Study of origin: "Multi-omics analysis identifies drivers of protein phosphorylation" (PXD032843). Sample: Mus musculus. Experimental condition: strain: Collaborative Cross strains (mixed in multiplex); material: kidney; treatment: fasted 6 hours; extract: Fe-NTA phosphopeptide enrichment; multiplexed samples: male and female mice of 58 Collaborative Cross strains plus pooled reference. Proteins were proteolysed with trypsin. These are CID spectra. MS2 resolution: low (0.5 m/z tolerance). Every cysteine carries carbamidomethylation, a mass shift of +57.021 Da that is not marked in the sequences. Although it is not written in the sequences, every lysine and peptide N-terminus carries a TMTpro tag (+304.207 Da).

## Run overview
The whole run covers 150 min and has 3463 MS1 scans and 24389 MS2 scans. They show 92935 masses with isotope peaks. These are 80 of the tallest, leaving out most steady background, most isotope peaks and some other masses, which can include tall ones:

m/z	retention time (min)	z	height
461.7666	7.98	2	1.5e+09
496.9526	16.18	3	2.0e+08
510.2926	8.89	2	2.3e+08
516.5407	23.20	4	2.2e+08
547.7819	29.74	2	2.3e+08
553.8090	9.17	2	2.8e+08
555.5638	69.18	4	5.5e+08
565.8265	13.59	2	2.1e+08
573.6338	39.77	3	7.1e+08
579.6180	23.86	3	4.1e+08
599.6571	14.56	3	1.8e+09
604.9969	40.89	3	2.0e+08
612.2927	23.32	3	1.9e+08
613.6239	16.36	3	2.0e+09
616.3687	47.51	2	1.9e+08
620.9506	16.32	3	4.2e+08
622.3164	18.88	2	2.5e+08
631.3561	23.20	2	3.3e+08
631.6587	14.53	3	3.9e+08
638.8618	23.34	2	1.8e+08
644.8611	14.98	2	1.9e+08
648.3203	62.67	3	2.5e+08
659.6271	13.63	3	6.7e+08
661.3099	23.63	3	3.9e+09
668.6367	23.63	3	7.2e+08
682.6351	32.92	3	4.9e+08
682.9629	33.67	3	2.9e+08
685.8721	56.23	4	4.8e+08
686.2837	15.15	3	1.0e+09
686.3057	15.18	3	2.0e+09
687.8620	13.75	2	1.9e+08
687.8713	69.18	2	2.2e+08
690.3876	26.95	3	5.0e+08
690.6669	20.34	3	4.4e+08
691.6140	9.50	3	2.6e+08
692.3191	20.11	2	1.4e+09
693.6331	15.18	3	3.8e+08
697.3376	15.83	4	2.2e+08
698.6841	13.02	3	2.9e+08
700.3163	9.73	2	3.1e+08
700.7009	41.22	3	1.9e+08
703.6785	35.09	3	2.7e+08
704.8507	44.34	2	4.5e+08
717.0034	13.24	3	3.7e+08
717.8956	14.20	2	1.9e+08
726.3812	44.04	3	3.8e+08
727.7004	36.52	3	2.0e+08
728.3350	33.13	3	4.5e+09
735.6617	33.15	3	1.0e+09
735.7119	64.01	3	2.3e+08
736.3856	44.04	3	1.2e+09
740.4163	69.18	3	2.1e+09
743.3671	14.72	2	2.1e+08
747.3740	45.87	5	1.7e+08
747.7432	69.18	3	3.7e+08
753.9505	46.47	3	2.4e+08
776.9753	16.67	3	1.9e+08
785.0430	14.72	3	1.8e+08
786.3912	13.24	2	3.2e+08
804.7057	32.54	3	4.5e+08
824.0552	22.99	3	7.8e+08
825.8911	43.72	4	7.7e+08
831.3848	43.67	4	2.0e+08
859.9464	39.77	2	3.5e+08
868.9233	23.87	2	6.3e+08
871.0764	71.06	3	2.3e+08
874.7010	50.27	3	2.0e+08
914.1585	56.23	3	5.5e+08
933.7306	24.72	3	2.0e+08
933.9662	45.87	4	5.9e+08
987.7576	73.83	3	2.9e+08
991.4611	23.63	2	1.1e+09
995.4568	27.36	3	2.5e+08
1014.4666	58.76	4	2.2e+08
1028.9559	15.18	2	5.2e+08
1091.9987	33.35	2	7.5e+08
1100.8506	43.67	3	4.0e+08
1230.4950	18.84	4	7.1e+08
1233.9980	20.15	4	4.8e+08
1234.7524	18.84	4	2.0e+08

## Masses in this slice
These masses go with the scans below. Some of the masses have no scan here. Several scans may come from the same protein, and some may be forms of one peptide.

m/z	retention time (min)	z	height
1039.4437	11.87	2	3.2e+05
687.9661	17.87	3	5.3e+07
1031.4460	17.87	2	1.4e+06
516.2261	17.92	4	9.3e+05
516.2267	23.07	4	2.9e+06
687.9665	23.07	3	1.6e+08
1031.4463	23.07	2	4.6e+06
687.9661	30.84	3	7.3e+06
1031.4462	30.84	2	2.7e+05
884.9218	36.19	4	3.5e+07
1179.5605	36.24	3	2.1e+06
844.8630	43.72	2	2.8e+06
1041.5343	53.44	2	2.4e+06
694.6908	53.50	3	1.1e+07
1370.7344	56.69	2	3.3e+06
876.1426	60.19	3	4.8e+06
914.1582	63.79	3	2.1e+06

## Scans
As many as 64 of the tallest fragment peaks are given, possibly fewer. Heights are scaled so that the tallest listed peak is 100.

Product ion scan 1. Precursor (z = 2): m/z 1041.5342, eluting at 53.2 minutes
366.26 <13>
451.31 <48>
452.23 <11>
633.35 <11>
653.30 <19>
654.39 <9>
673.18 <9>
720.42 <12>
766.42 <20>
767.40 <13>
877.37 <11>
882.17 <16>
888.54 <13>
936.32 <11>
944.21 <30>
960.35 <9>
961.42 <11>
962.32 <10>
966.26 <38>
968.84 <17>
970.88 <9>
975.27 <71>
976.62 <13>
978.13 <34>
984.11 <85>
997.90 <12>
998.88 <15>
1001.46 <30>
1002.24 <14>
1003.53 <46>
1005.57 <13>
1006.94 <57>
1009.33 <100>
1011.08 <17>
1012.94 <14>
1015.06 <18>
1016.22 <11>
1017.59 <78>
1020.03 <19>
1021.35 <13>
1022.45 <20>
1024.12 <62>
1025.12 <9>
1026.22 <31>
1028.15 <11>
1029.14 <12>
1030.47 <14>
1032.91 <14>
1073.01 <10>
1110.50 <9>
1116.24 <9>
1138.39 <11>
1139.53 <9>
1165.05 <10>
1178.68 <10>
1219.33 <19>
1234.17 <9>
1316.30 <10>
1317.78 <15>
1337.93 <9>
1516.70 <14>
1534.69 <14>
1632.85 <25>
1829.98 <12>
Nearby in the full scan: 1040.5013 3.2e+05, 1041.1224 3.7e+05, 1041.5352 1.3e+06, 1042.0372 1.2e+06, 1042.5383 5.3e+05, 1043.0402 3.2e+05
Leading candidate: NLTSS[Phospho]SLNDISDK (0.35); else NLTSSS[Phospho]LNDISDK (0.15); else NLTS[Phospho]SSLNDISDK (0.10)
These differ only in where the modification sits.
Protein: Electrogenic sodium bicarbonate cotransporter 1 (Slc4a4, O88343), if the peptide is right
Peak assignments (top candidate):
366.26 <13> = unknown
451.31 <48> = y(1)
452.23 <11> = y(1) M+1
633.35 <11> = b(3)
653.30 <19> = y(3)
654.39 <9> = y(3) M+1
673.18 <9> = unknown
720.42 <12> = b(4)
766.42 <20> = y(4)
767.40 <13> = unknown
877.37 <11> = unknown
882.17 <16> = unknown
888.54 <13> = unknown
936.32 <11> = unknown
944.21 <30> = unknown
960.35 <9> = unknown
961.42 <11> = unknown
962.32 <10> = unknown
966.26 <38> = unknown
968.84 <17> = unknown
970.88 <9> = unknown
975.27 <71> = unknown
976.62 <13> = unknown
978.13 <34> = unknown
984.11 <85> = unknown
997.90 <12> = unknown
998.88 <15> = unknown
1001.46 <30> = unknown
1002.24 <14> = unknown
1003.53 <46> = unknown
1005.57 <13> = unknown
1006.94 <57> = unknown
1009.33 <100> = unknown
1011.08 <17> = unknown
1012.94 <14> = unknown
1015.06 <18> = unknown
1016.22 <11> = unknown
1017.59 <78> = unknown
1020.03 <19> = unknown
1021.35 <13> = unknown
1022.45 <20> = unknown
1024.12 <62> = unknown
1025.12 <9> = unknown
1026.22 <31> = unknown
1028.15 <11> = unknown
1029.14 <12> = unknown
1030.47 <14> = unknown
1032.91 <14> = unknown
1073.01 <10> = unknown
1110.50 <9> = unknown
1116.24 <9> = unknown
1138.39 <11> = unknown
1139.53 <9> = unknown
1165.05 <10> = unknown
1178.68 <10> = y(8)-NH3
1219.33 <19> = unknown
1234.17 <9> = unknown
1316.30 <10> = unknown
1317.78 <15> = unknown
1337.93 <9> = unknown
1516.70 <14> = b(11)
1534.69 <14> = unknown
1632.85 <25> = unknown
1829.98 <12> = unknown

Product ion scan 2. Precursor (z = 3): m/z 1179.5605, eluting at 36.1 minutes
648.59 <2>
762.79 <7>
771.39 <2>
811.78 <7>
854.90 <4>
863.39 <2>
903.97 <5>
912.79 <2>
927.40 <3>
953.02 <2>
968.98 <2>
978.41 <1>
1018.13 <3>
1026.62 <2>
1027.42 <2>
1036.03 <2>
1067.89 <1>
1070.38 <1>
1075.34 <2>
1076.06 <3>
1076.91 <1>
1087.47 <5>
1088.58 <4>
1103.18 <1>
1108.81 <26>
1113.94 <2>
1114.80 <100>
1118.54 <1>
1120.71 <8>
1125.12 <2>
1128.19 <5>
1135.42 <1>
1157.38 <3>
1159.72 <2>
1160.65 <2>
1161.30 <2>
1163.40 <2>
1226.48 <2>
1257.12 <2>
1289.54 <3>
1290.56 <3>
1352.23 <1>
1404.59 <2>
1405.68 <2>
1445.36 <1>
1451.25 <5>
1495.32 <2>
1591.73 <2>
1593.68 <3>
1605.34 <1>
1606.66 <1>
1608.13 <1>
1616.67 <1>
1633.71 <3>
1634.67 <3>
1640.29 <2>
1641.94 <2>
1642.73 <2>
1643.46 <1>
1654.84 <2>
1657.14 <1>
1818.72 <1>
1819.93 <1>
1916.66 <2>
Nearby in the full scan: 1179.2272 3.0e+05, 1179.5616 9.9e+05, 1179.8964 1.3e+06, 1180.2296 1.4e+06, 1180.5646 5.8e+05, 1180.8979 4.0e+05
Leading candidate: KKGS[Phospho]LDS[Phospho]DNDDSDCPYSEK (0.85)
Protein: Electrogenic sodium bicarbonate cotransporter 1 (Slc4a4, O88343)
Peak assignments:
648.59 <2> = b(4)-H3PO4 2+
762.79 <7> = b(6)-H3PO4 2+
771.39 <2> = unknown
811.78 <7> = unknown
854.90 <4> = unknown
863.39 <2> = unknown
903.97 <5> = b(8)-H3PO4 2+
912.79 <2> = unknown
927.40 <3> = y(5)
953.02 <2> = unknown
968.98 <2> = unknown
978.41 <1> = unknown
1018.13 <3> = b(10)-H3PO4 2+
1026.62 <2> = unknown
1027.42 <2> = unknown
1036.03 <2> = unknown
1067.89 <1> = unknown
1070.38 <1> = unknown
1075.34 <2> = b(11)-H3PO4 2+
1076.06 <3> = unknown
1076.91 <1> = unknown
1087.47 <5> = y(6)
1088.58 <4> = y(6) M+1
1103.18 <1> = unknown
1108.81 <26> = unknown
1113.94 <2> = unknown
1114.80 <100> = unknown
1118.54 <1> = unknown
1120.71 <8> = unknown
1125.12 <2> = unknown
1128.19 <5> = unknown
1135.42 <1> = unknown
1157.38 <3> = unknown
1159.72 <2> = unknown
1160.65 <2> = unknown
1161.30 <2> = unknown
1163.40 <2> = unknown
1226.48 <2> = unknown
1257.12 <2> = unknown
1289.54 <3> = y(8)
1290.56 <3> = unknown
1352.23 <1> = unknown
1404.59 <2> = unknown
1405.68 <2> = unknown
1445.36 <1> = unknown
1451.25 <5> = unknown
1495.32 <2> = unknown
1591.73 <2> = unknown
1593.68 <3> = unknown
1605.34 <1> = unknown
1606.66 <1> = unknown
1608.13 <1> = unknown
1616.67 <1> = unknown
1633.71 <3> = y(11)
1634.67 <3> = y(11) M+1
1640.29 <2> = unknown
1641.94 <2> = unknown
1642.73 <2> = unknown
1643.46 <1> = unknown
1654.84 <2> = unknown
1657.14 <1> = unknown
1818.72 <1> = unknown
1819.93 <1> = unknown
1916.66 <2> = unknown

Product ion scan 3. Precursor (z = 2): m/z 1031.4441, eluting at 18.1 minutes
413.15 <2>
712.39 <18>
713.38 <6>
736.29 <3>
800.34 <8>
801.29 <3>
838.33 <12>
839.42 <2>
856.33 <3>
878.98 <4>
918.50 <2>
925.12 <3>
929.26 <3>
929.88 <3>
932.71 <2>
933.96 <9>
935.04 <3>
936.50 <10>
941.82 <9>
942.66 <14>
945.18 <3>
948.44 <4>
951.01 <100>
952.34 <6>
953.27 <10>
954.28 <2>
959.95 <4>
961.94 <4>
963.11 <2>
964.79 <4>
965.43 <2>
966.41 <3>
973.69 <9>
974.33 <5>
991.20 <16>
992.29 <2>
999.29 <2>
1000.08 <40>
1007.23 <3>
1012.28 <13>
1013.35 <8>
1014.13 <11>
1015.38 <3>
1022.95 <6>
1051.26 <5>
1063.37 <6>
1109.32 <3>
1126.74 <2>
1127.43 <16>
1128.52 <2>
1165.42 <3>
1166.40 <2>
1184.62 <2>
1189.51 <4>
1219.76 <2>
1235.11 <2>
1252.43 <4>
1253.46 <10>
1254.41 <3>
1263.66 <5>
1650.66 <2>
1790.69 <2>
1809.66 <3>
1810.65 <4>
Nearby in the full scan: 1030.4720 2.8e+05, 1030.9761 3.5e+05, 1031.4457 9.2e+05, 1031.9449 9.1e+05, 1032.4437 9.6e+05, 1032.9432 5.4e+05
Leading candidate: M[Oxidation]FSNPDNGS[Phospho]PAMTHR (0.99)
Protein: Electrogenic sodium bicarbonate cotransporter 1 (Slc4a4, O88343)
Peak assignments:
413.15 <2> = y(3)
712.39 <18> = y(6)
713.38 <6> = y(6) M+1
736.29 <3> = unknown
800.34 <8> = b(4)
801.29 <3> = b(4) M+1
838.33 <12> = y(8)-H3PO4
839.42 <2> = y(8)-H3PO4 M+1
856.33 <3> = unknown
878.98 <4> = unknown
918.50 <2> = y(8)-H2O
925.12 <3> = unknown
929.26 <3> = unknown
929.88 <3> = unknown
932.71 <2> = unknown
933.96 <9> = unknown
935.04 <3> = unknown
936.50 <10> = y(8)
941.82 <9> = unknown
942.66 <14> = unknown
945.18 <3> = unknown
948.44 <4> = unknown
951.01 <100> = unknown
952.34 <6> = y(9)-H3PO4
953.27 <10> = unknown
954.28 <2> = unknown
959.95 <4> = unknown
961.94 <4> = unknown
963.11 <2> = unknown
964.79 <4> = unknown
965.43 <2> = unknown
966.41 <3> = unknown
973.69 <9> = unknown
974.33 <5> = unknown
991.20 <16> = unknown
992.29 <2> = unknown
999.29 <2> = unknown
1000.08 <40> = unknown
1007.23 <3> = unknown
1012.28 <13> = b(6)
1013.35 <8> = b(6) M+1
1014.13 <11> = unknown
1015.38 <3> = unknown
1022.95 <6> = unknown
1051.26 <5> = unknown
1063.37 <6> = unknown
1109.32 <3> = unknown
1126.74 <2> = unknown
1127.43 <16> = unknown
1128.52 <2> = unknown
1165.42 <3> = unknown
1166.40 <2> = unknown
1184.62 <2> = unknown
1189.51 <4> = unknown
1219.76 <2> = unknown
1235.11 <2> = unknown
1252.43 <4> = b(9)-H3PO4
1253.46 <10> = unknown
1254.41 <3> = unknown
1263.66 <5> = unknown
1650.66 <2> = unknown
1790.69 <2> = unknown
1809.66 <3> = unknown
1810.65 <4> = unknown

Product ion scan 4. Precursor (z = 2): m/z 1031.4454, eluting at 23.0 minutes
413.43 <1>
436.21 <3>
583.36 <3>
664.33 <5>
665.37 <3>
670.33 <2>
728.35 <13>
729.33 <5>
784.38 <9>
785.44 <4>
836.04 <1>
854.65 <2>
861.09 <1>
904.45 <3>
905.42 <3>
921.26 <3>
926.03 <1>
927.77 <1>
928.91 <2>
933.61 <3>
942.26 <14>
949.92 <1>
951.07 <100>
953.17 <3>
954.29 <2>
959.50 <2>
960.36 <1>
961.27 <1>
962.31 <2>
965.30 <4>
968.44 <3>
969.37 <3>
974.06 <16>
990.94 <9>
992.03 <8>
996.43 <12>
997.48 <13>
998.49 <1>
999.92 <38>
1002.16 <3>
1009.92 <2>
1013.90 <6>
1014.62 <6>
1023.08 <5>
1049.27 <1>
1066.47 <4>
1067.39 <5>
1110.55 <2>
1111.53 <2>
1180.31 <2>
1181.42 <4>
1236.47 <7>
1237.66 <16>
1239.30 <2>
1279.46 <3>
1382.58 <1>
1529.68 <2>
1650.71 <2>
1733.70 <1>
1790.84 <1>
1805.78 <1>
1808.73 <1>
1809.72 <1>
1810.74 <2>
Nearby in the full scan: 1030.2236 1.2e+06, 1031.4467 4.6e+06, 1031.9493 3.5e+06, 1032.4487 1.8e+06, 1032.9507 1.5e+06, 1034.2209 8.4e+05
Leading candidate: MFSNPDNGS[Phospho]PAM[Oxidation]THR (0.90)
Protein: Electrogenic sodium bicarbonate cotransporter 1 (Slc4a4, O88343)
Peak assignments:
413.43 <1> = unknown
436.21 <3> = b(1)
583.36 <3> = b(2)
664.33 <5> = unknown
665.37 <3> = unknown
670.33 <2> = b(3)
728.35 <13> = y(6)
729.33 <5> = y(6) M+1
784.38 <9> = b(4)
785.44 <4> = b(4) M+1
836.04 <1> = unknown
854.65 <2> = unknown
861.09 <1> = unknown
904.45 <3> = unknown
905.42 <3> = unknown
921.26 <3> = unknown
926.03 <1> = unknown
927.77 <1> = unknown
928.91 <2> = unknown
933.61 <3> = unknown
942.26 <14> = unknown
949.92 <1> = unknown
951.07 <100> = unknown
953.17 <3> = unknown
954.29 <2> = unknown
959.50 <2> = unknown
960.36 <1> = unknown
961.27 <1> = unknown
962.31 <2> = unknown
965.30 <4> = unknown
968.44 <3> = unknown
969.37 <3> = unknown
974.06 <16> = unknown
990.94 <9> = unknown
992.03 <8> = unknown
996.43 <12> = b(6)
997.48 <13> = unknown
998.49 <1> = unknown
999.92 <38> = unknown
1002.16 <3> = unknown
1009.92 <2> = unknown
1013.90 <6> = unknown
1014.62 <6> = unknown
1023.08 <5> = unknown
1049.27 <1> = unknown
1066.47 <4> = y(9)
1067.39 <5> = unknown
1110.55 <2> = b(7)
1111.53 <2> = unknown
1180.31 <2> = unknown
1181.42 <4> = y(10)
1236.47 <7> = b(9)-H3PO4
1237.66 <16> = unknown
1239.30 <2> = unknown
1279.46 <3> = unknown
1382.58 <1> = unknown
1529.68 <2> = unknown
1650.71 <2> = unknown
1733.70 <1> = b(13)-NH3
1790.84 <1> = unknown
1805.78 <1> = unknown
1808.73 <1> = unknown
1809.72 <1> = unknown
1810.74 <2> = unknown

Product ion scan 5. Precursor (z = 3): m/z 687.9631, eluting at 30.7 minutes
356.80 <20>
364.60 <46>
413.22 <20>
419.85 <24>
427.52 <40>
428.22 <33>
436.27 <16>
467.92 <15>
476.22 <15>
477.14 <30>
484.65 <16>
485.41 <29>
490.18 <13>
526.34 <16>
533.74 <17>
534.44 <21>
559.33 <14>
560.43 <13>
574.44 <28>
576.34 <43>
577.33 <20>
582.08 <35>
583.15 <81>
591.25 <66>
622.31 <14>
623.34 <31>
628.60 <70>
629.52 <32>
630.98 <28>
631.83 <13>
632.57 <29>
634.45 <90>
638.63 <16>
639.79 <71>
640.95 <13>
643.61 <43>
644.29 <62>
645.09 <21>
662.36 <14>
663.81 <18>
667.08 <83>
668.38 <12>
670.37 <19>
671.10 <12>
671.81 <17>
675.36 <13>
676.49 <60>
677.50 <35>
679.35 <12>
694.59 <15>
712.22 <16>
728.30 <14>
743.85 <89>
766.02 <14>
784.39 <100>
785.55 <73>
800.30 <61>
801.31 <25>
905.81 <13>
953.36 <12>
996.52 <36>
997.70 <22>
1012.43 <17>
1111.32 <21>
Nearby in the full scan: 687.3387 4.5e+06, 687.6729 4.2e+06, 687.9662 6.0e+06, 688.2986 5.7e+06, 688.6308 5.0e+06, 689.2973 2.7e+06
The same neutral mass as scan 4, at another charge, but 8 min later. Recurring here: scan 4's b(1), b(2), b(3), b(4), b(6) and y(6).
Leading candidate: MFSNPDNGS[Phospho]PAM[Oxidation]THR (0.95)
Protein: Electrogenic sodium bicarbonate cotransporter 1 (Slc4a4, O88343)
Peak assignments:
356.80 <20> = unknown
364.60 <46> = unknown
413.22 <20> = y(3)
419.85 <24> = unknown
427.52 <40> = unknown
428.22 <33> = unknown
436.27 <16> = b(1)
467.92 <15> = unknown
476.22 <15> = unknown
477.14 <30> = y(8) 2+
484.65 <16> = unknown
485.41 <29> = unknown
490.18 <13> = unknown
526.34 <16> = unknown
533.74 <17> = y(9) 2+
534.44 <21> = unknown
559.33 <14> = unknown
560.43 <13> = unknown
574.44 <28> = unknown
576.34 <43> = unknown
577.33 <20> = unknown
582.08 <35> = unknown
583.15 <81> = b(2)
591.25 <66> = y(10) 2+
622.31 <14> = unknown
623.34 <31> = unknown
628.60 <70> = unknown
629.52 <32> = unknown
630.98 <28> = unknown
631.83 <13> = unknown
632.57 <29> = unknown
634.45 <90> = unknown
638.63 <16> = unknown
639.79 <71> = y(11) 2+
640.95 <13> = unknown
643.61 <43> = unknown
644.29 <62> = unknown
645.09 <21> = unknown
662.36 <14> = unknown
663.81 <18> = unknown
667.08 <83> = unknown
668.38 <12> = unknown
670.37 <19> = b(3)
671.10 <12> = unknown
671.81 <17> = unknown
675.36 <13> = unknown
676.49 <60> = unknown
677.50 <35> = unknown
679.35 <12> = unknown
694.59 <15> = unknown
712.22 <16> = unknown
728.30 <14> = y(6)
743.85 <89> = unknown
766.02 <14> = unknown
784.39 <100> = b(4)
785.55 <73> = unknown
800.30 <61> = unknown
801.31 <25> = unknown
905.81 <13> = unknown
953.36 <12> = unknown
996.52 <36> = b(6)
997.70 <22> = b(6) M+1
1012.43 <17> = unknown
1111.32 <21> = unknown

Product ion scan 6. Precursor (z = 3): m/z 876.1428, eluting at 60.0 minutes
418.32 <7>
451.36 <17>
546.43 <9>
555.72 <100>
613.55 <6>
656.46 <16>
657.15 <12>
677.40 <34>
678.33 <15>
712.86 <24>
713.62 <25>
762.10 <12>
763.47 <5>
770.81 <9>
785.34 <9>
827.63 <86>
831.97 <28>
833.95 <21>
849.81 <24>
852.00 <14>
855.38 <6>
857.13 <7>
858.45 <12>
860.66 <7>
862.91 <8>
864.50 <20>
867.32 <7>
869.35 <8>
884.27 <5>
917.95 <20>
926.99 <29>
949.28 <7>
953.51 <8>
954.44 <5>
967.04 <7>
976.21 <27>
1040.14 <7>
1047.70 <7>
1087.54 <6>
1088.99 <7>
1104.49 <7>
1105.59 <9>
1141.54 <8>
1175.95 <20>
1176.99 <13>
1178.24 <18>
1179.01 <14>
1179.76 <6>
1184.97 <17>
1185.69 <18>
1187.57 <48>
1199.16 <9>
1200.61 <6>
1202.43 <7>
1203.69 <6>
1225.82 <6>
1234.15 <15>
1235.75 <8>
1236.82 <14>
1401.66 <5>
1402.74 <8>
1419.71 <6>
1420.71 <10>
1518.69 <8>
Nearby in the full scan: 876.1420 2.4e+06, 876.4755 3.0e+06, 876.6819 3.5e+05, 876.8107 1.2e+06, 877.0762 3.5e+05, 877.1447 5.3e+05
Leading candidate: LTS[Phospho]SSLNDISDKPEK (0.35); else LTSSS[Phospho]LNDISDKPEK (0.25); else LTSS[Phospho]SLNDISDKPEK (0.20); else LT[Phospho]SSSLNDISDKPEK (0.15)
These differ only in where the modification sits.
Protein: Electrogenic sodium bicarbonate cotransporter 1 (Slc4a4, O88343)
Peak assignments (top candidate):
418.32 <7> = b(1)
451.36 <17> = y(1)
546.43 <9> = unknown
555.72 <100> = y(4) 2+
613.55 <6> = unknown
656.46 <16> = y(6) 2+
657.15 <12> = unknown
677.40 <34> = y(3)
678.33 <15> = y(3) M+1
712.86 <24> = y(7) 2+
713.62 <25> = unknown
762.10 <12> = unknown
763.47 <5> = unknown
770.81 <9> = y(8) 2+
785.34 <9> = unknown
827.63 <86> = y(9) 2+
831.97 <28> = unknown
833.95 <21> = unknown
849.81 <24> = unknown
852.00 <14> = unknown
855.38 <6> = unknown
857.13 <7> = unknown
858.45 <12> = unknown
860.66 <7> = unknown
862.91 <8> = unknown
864.50 <20> = unknown
867.32 <7> = unknown
869.35 <8> = unknown
884.27 <5> = y(10) 2+
917.95 <20> = unknown
926.99 <29> = unknown
949.28 <7> = unknown
953.51 <8> = unknown
954.44 <5> = unknown
967.04 <7> = unknown
976.21 <27> = unknown
1040.14 <7> = unknown
1047.70 <7> = unknown
1087.54 <6> = b(7)
1088.99 <7> = unknown
1104.49 <7> = b(8)-H3PO4
1105.59 <9> = unknown
1141.54 <8> = unknown
1175.95 <20> = unknown
1176.99 <13> = unknown
1178.24 <18> = unknown
1179.01 <14> = unknown
1179.76 <6> = unknown
1184.97 <17> = unknown
1185.69 <18> = unknown
1187.57 <48> = unknown
1199.16 <9> = unknown
1200.61 <6> = unknown
1202.43 <7> = b(8)
1203.69 <6> = unknown
1225.82 <6> = unknown
1234.15 <15> = unknown
1235.75 <8> = unknown
1236.82 <14> = unknown
1401.66 <5> = unknown
1402.74 <8> = b(10)
1419.71 <6> = b(11)-H3PO4
1420.71 <10> = unknown
1518.69 <8> = unknown

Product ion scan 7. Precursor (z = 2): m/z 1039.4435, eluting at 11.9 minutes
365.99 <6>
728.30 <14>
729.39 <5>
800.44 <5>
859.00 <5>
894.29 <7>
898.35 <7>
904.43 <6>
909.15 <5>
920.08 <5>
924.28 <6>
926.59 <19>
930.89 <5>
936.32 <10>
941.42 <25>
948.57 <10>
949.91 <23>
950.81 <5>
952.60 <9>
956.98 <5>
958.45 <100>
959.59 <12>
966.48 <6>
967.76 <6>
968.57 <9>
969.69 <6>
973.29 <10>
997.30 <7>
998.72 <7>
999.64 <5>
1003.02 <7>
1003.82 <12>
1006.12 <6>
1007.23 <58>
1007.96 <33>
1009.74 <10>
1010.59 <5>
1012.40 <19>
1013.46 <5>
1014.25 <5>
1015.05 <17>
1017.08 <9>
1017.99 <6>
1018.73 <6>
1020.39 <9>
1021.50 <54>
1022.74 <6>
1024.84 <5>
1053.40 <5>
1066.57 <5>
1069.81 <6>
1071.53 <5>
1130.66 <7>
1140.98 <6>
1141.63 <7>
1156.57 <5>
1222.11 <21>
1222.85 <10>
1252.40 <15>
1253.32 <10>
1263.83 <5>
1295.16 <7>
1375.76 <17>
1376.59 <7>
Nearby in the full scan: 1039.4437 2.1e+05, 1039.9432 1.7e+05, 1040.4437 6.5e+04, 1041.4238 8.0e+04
Against scan 4, the neutral mass is about 16.00 Da heavier. Recurring here: that scan's y(6) and y(9). Shifted by that mass: scan 4's b(4) to 800.44, b(6) to 1012.40.
Leading candidate: M[Oxidation]FSNPDNGS[Phospho]PAM[Oxidation]THR (0.90)
Protein: Electrogenic sodium bicarbonate cotransporter 1 (Slc4a4, O88343)
Peak assignments:
365.99 <6> = unknown
728.30 <14> = y(6)
729.39 <5> = y(6) M+1
800.44 <5> = b(4)
859.00 <5> = unknown
894.29 <7> = unknown
898.35 <7> = unknown
904.43 <6> = unknown
909.15 <5> = unknown
920.08 <5> = unknown
924.28 <6> = unknown
926.59 <19> = unknown
930.89 <5> = unknown
936.32 <10> = unknown
941.42 <25> = unknown
948.57 <10> = unknown
949.91 <23> = unknown
950.81 <5> = unknown
952.60 <9> = b(14) 2+ or y(8)
956.98 <5> = unknown
958.45 <100> = unknown
959.59 <12> = unknown
966.48 <6> = unknown
967.76 <6> = unknown
968.57 <9> = y(9)-H3PO4
969.69 <6> = y(9)-H3PO4 M+1
973.29 <10> = unknown
997.30 <7> = unknown
998.72 <7> = unknown
999.64 <5> = unknown
1003.02 <7> = unknown
1003.82 <12> = unknown
1006.12 <6> = unknown
1007.23 <58> = unknown
1007.96 <33> = unknown
1009.74 <10> = unknown
1010.59 <5> = unknown
1012.40 <19> = b(6)
1013.46 <5> = b(6) M+1
1014.25 <5> = unknown
1015.05 <17> = unknown
1017.08 <9> = unknown
1017.99 <6> = unknown
1018.73 <6> = unknown
1020.39 <9> = unknown
1021.50 <54> = unknown
1022.74 <6> = unknown
1024.84 <5> = unknown
1053.40 <5> = unknown
1066.57 <5> = y(9)
1069.81 <6> = unknown
1071.53 <5> = unknown
1130.66 <7> = unknown
1140.98 <6> = unknown
1141.63 <7> = unknown
1156.57 <5> = unknown
1222.11 <21> = unknown
1222.85 <10> = unknown
1252.40 <15> = b(9)-H3PO4
1253.32 <10> = b(9)-H3PO4 M+1
1263.83 <5> = unknown
1295.16 <7> = unknown
1375.76 <17> = unknown
1376.59 <7> = unknown

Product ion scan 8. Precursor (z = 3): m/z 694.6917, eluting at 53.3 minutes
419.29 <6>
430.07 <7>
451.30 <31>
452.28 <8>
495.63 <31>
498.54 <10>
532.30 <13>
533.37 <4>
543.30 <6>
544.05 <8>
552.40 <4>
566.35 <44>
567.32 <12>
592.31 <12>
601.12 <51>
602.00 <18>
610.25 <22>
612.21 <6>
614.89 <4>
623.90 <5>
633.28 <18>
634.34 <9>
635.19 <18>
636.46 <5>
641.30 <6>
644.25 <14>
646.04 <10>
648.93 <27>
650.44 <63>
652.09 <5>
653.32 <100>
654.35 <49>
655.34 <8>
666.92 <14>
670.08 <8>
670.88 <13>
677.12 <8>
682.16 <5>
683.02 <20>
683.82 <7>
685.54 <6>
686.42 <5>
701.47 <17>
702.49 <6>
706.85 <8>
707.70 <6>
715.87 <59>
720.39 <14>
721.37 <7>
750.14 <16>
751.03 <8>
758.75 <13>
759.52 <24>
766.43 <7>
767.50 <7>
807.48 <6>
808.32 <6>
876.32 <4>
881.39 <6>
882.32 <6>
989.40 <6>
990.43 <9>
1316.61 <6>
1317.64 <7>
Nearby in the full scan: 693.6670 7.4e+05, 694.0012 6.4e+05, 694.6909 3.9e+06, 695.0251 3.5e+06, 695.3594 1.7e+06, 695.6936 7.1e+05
Leading candidate: NLTSSS[Phospho]LNDISDK (0.85); else NLTSS[Phospho]SLNDISDK (0.10)
These differ only in where the modification sits.
Protein: Electrogenic sodium bicarbonate cotransporter 1 (Slc4a4, O88343)
Peak assignments (top candidate):
419.29 <6> = b(1)
430.07 <7> = unknown
451.30 <31> = y(1)
452.28 <8> = y(1) M+1
495.63 <31> = b(7)-H3PO4 2+
498.54 <10> = y(6) 2+
532.30 <13> = b(2)
533.37 <4> = b(2) M+1
543.30 <6> = unknown
544.05 <8> = unknown
552.40 <4> = b(8)-H3PO4 2+
566.35 <44> = y(2)
567.32 <12> = y(2) M+1
592.31 <12> = b(8)-H2O 2+
601.12 <51> = b(8) 2+
602.00 <18> = unknown
610.25 <22> = b(9)-H3PO4 2+
612.21 <6> = unknown
614.89 <4> = unknown
623.90 <5> = unknown
633.28 <18> = b(3)
634.34 <9> = b(3) M+1
635.19 <18> = unknown
636.46 <5> = unknown
641.30 <6> = unknown
644.25 <14> = unknown
646.04 <10> = unknown
648.93 <27> = unknown
650.44 <63> = unknown
652.09 <5> = unknown
653.32 <100> = y(3)
654.35 <49> = y(3) M+1
655.34 <8> = unknown
666.92 <14> = unknown
670.08 <8> = unknown
670.88 <13> = unknown
677.12 <8> = unknown
682.16 <5> = unknown
683.02 <20> = unknown
683.82 <7> = unknown
685.54 <6> = unknown
686.42 <5> = unknown
701.47 <17> = unknown
702.49 <6> = unknown
706.85 <8> = unknown
707.70 <6> = unknown
715.87 <59> = unknown
720.39 <14> = b(4)
721.37 <7> = b(4) M+1
750.14 <16> = unknown
751.03 <8> = unknown
758.75 <13> = b(11) 2+
759.52 <24> = unknown
766.43 <7> = y(4)
767.50 <7> = unknown
807.48 <6> = unknown
808.32 <6> = unknown
876.32 <4> = unknown
881.39 <6> = y(5)
882.32 <6> = unknown
989.40 <6> = unknown
990.43 <9> = unknown
1316.61 <6> = b(9)
1317.64 <7> = unknown

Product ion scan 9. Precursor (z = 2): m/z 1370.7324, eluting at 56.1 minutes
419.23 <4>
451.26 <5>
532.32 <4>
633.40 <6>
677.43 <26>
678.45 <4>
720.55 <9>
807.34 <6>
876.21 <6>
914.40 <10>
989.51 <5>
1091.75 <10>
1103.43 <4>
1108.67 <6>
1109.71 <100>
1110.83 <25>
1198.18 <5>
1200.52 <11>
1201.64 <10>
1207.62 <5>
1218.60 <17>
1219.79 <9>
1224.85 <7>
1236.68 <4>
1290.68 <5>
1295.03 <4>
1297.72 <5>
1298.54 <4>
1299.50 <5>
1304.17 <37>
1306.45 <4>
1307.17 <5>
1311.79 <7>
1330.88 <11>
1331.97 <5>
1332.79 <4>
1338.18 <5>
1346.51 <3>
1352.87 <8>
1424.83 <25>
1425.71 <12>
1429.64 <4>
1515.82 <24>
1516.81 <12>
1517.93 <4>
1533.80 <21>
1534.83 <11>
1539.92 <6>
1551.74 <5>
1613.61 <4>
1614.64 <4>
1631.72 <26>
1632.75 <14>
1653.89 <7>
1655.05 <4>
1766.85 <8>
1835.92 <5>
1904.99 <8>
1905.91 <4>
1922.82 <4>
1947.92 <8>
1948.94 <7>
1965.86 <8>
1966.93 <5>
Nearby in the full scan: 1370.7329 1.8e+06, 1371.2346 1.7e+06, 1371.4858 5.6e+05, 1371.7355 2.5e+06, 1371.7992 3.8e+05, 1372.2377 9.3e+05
Against scan 8, the neutral mass is about 658.40 Da heavier. Shared peaks include scan 8's b(1), b(2), b(3), b(4) and y(1). Shifted by that mass: that scan's y(2) to 1224.85 (y(5) here), y(3) to 1311.79 (y(6) here), y(4) to 1424.83 (y(7) here), y(5) to 1539.92 (y(8) here).
Leading candidate: NLTSSS[Phospho]LNDISDKPEK (0.80); else NLTSS[Phospho]SLNDISDKPEK (0.10)
These differ only in where the modification sits.
Protein: Electrogenic sodium bicarbonate cotransporter 1 (Slc4a4, O88343)
Peak assignments (top candidate):
419.23 <4> = b(1)
451.26 <5> = y(1)
532.32 <4> = b(2)
633.40 <6> = b(3)
677.43 <26> = y(3)
678.45 <4> = y(3) M+1
720.55 <9> = b(4)
807.34 <6> = b(5)
876.21 <6> = unknown
914.40 <10> = unknown
989.51 <5> = b(7)-H3PO4
1091.75 <10> = y(4)-H2O
1103.43 <4> = unknown
1108.67 <6> = unknown
1109.71 <100> = y(4)
1110.83 <25> = y(4) M+1
1198.18 <5> = unknown
1200.52 <11> = unknown
1201.64 <10> = unknown
1207.62 <5> = unknown
1218.60 <17> = b(9)-H3PO4
1219.79 <9> = b(9)-H3PO4 M+1
1224.85 <7> = y(5)
1236.68 <4> = unknown
1290.68 <5> = unknown
1295.03 <4> = unknown
1297.72 <5> = unknown
1298.54 <4> = unknown
1299.50 <5> = b(9)-NH3
1304.17 <37> = unknown
1306.45 <4> = unknown
1307.17 <5> = unknown
1311.79 <7> = y(6)
1330.88 <11> = unknown
1331.97 <5> = unknown
1332.79 <4> = unknown
1338.18 <5> = unknown
1346.51 <3> = unknown
1352.87 <8> = unknown
1424.83 <25> = y(7)
1425.71 <12> = y(7) M+1
1429.64 <4> = b(10)
1515.82 <24> = unknown
1516.81 <12> = unknown
1517.93 <4> = unknown
1533.80 <21> = b(12)-H3PO4
1534.83 <11> = b(12)-H3PO4 M+1
1539.92 <6> = y(8)
1551.74 <5> = unknown
1613.61 <4> = unknown
1614.64 <4> = unknown
1631.72 <26> = b(12)
1632.75 <14> = b(12) M+1
1653.89 <7> = y(9)
1655.05 <4> = y(9) M+1
1766.85 <8> = unknown
1835.92 <5> = y(11)-H3PO4
1904.99 <8> = unknown
1905.91 <4> = unknown
1922.82 <4> = unknown
1947.92 <8> = unknown
1948.94 <7> = unknown
1965.86 <8> = unknown
1966.93 <5> = unknown

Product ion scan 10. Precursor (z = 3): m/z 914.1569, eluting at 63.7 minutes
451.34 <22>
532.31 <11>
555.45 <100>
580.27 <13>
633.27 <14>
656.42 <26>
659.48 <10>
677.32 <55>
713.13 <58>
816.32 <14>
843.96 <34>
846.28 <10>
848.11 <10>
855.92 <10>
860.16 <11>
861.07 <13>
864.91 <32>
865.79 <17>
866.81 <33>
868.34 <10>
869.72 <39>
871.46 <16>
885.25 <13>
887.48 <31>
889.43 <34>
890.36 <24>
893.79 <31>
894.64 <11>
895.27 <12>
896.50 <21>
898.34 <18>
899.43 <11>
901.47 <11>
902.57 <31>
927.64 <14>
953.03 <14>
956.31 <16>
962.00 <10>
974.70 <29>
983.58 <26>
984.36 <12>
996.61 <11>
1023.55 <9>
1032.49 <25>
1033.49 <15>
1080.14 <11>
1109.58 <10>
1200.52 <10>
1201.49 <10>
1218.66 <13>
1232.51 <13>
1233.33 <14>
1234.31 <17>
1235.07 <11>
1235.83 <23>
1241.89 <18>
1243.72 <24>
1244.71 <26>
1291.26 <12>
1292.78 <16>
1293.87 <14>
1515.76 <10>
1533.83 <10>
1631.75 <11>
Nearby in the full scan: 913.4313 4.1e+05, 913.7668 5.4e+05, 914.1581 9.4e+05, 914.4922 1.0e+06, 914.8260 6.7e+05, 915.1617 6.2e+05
Against scan 8, this peptide measures about 658.40 Da heavier. Recurring here: scan 8's b(2), b(3) and y(1).
Leading candidate: NLTSS[Phospho]SLNDISDKPEK (0.65); else NLTS[Phospho]SSLNDISDKPEK (0.20); else NLTSSS[Phospho]LNDISDKPEK (0.10)
These differ only in where the modification sits.
Protein: Electrogenic sodium bicarbonate cotransporter 1 (Slc4a4, O88343)
Peak assignments (top candidate):
451.34 <22> = y(1)
532.31 <11> = b(2)
555.45 <100> = y(4) 2+
580.27 <13> = y(2)
633.27 <14> = b(3)
656.42 <26> = unknown
659.48 <10> = unknown
677.32 <55> = y(3)
713.13 <58> = y(7) 2+
816.32 <14> = b(12) 2+
843.96 <34> = unknown
846.28 <10> = unknown
848.11 <10> = unknown
855.92 <10> = unknown
860.16 <11> = unknown
861.07 <13> = unknown
864.91 <32> = unknown
865.79 <17> = unknown
866.81 <33> = unknown
868.34 <10> = unknown
869.72 <39> = unknown
871.46 <16> = unknown
885.25 <13> = unknown
887.48 <31> = b(5)
889.43 <34> = unknown
890.36 <24> = unknown
893.79 <31> = unknown
894.64 <11> = unknown
895.27 <12> = unknown
896.50 <21> = unknown
898.34 <18> = unknown
899.43 <11> = unknown
901.47 <11> = unknown
902.57 <31> = unknown
927.64 <14> = y(11) 2+
953.03 <14> = unknown
956.31 <16> = unknown
962.00 <10> = unknown
974.70 <29> = unknown
983.58 <26> = b(13)-H3PO4 2+
984.36 <12> = unknown
996.61 <11> = unknown
1023.55 <9> = b(13)-H2O 2+
1032.49 <25> = b(13) 2+ or b(14)-H3PO4 2+
1033.49 <15> = unknown
1080.14 <11> = unknown
1109.58 <10> = y(4)
1200.52 <10> = unknown
1201.49 <10> = b(8)
1218.66 <13> = b(9)-H3PO4
1232.51 <13> = unknown
1233.33 <14> = unknown
1234.31 <17> = unknown
1235.07 <11> = unknown
1235.83 <23> = unknown
1241.89 <18> = unknown
1243.72 <24> = unknown
1244.71 <26> = unknown
1291.26 <12> = unknown
1292.78 <16> = unknown
1293.87 <14> = unknown
1515.76 <10> = unknown
1533.83 <10> = b(12)-H3PO4
1631.75 <11> = b(12)

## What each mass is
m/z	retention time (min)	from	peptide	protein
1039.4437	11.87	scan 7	M[Oxidation]FSNPDNGS[Phospho]PAM[Oxidation]THR	Slc4a4
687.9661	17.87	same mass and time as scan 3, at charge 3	M[Oxidation]FSNPDNGS[Phospho]PAMTHR	Slc4a4
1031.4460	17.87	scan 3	M[Oxidation]FSNPDNGS[Phospho]PAMTHR	Slc4a4
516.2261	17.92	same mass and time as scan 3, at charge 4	M[Oxidation]FSNPDNGS[Phospho]PAMTHR	Slc4a4
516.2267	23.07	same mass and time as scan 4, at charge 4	MFSNPDNGS[Phospho]PAM[Oxidation]THR	Slc4a4
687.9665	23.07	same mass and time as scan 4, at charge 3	MFSNPDNGS[Phospho]PAM[Oxidation]THR	Slc4a4
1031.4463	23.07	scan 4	MFSNPDNGS[Phospho]PAM[Oxidation]THR	Slc4a4
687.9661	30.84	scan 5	MFSNPDNGS[Phospho]PAM[Oxidation]THR	Slc4a4
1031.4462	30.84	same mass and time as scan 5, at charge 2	MFSNPDNGS[Phospho]PAM[Oxidation]THR	Slc4a4
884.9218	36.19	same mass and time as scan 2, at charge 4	KKGS[Phospho]LDS[Phospho]DNDDSDCPYSEK	Slc4a4
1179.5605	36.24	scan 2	KKGS[Phospho]LDS[Phospho]DNDDSDCPYSEK	Slc4a4
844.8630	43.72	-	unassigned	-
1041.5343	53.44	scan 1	NLTSS[Phospho]SLNDISDK (only a guess)	Slc4a4, if the peptide is right
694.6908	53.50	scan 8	NLTSSS[Phospho]LNDISDK (site uncertain)	Slc4a4
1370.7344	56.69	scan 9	NLTSSS[Phospho]LNDISDKPEK (site uncertain)	Slc4a4
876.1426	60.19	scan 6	LTS[Phospho]SSLNDISDKPEK (site uncertain)	Slc4a4
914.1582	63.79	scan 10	NLTSS[Phospho]SLNDISDKPEK (site uncertain)	Slc4a4

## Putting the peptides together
- Scans 2, 3, 4, 5, 6, 7, 8, 9 and 10: 5 peptides of Electrogenic sodium bicarbonate cotransporter 1 (Slc4a4, O88343). These scans cover residues 237-267 and 1023-1041 of its 1079 residues. Scan 1 may belong here too.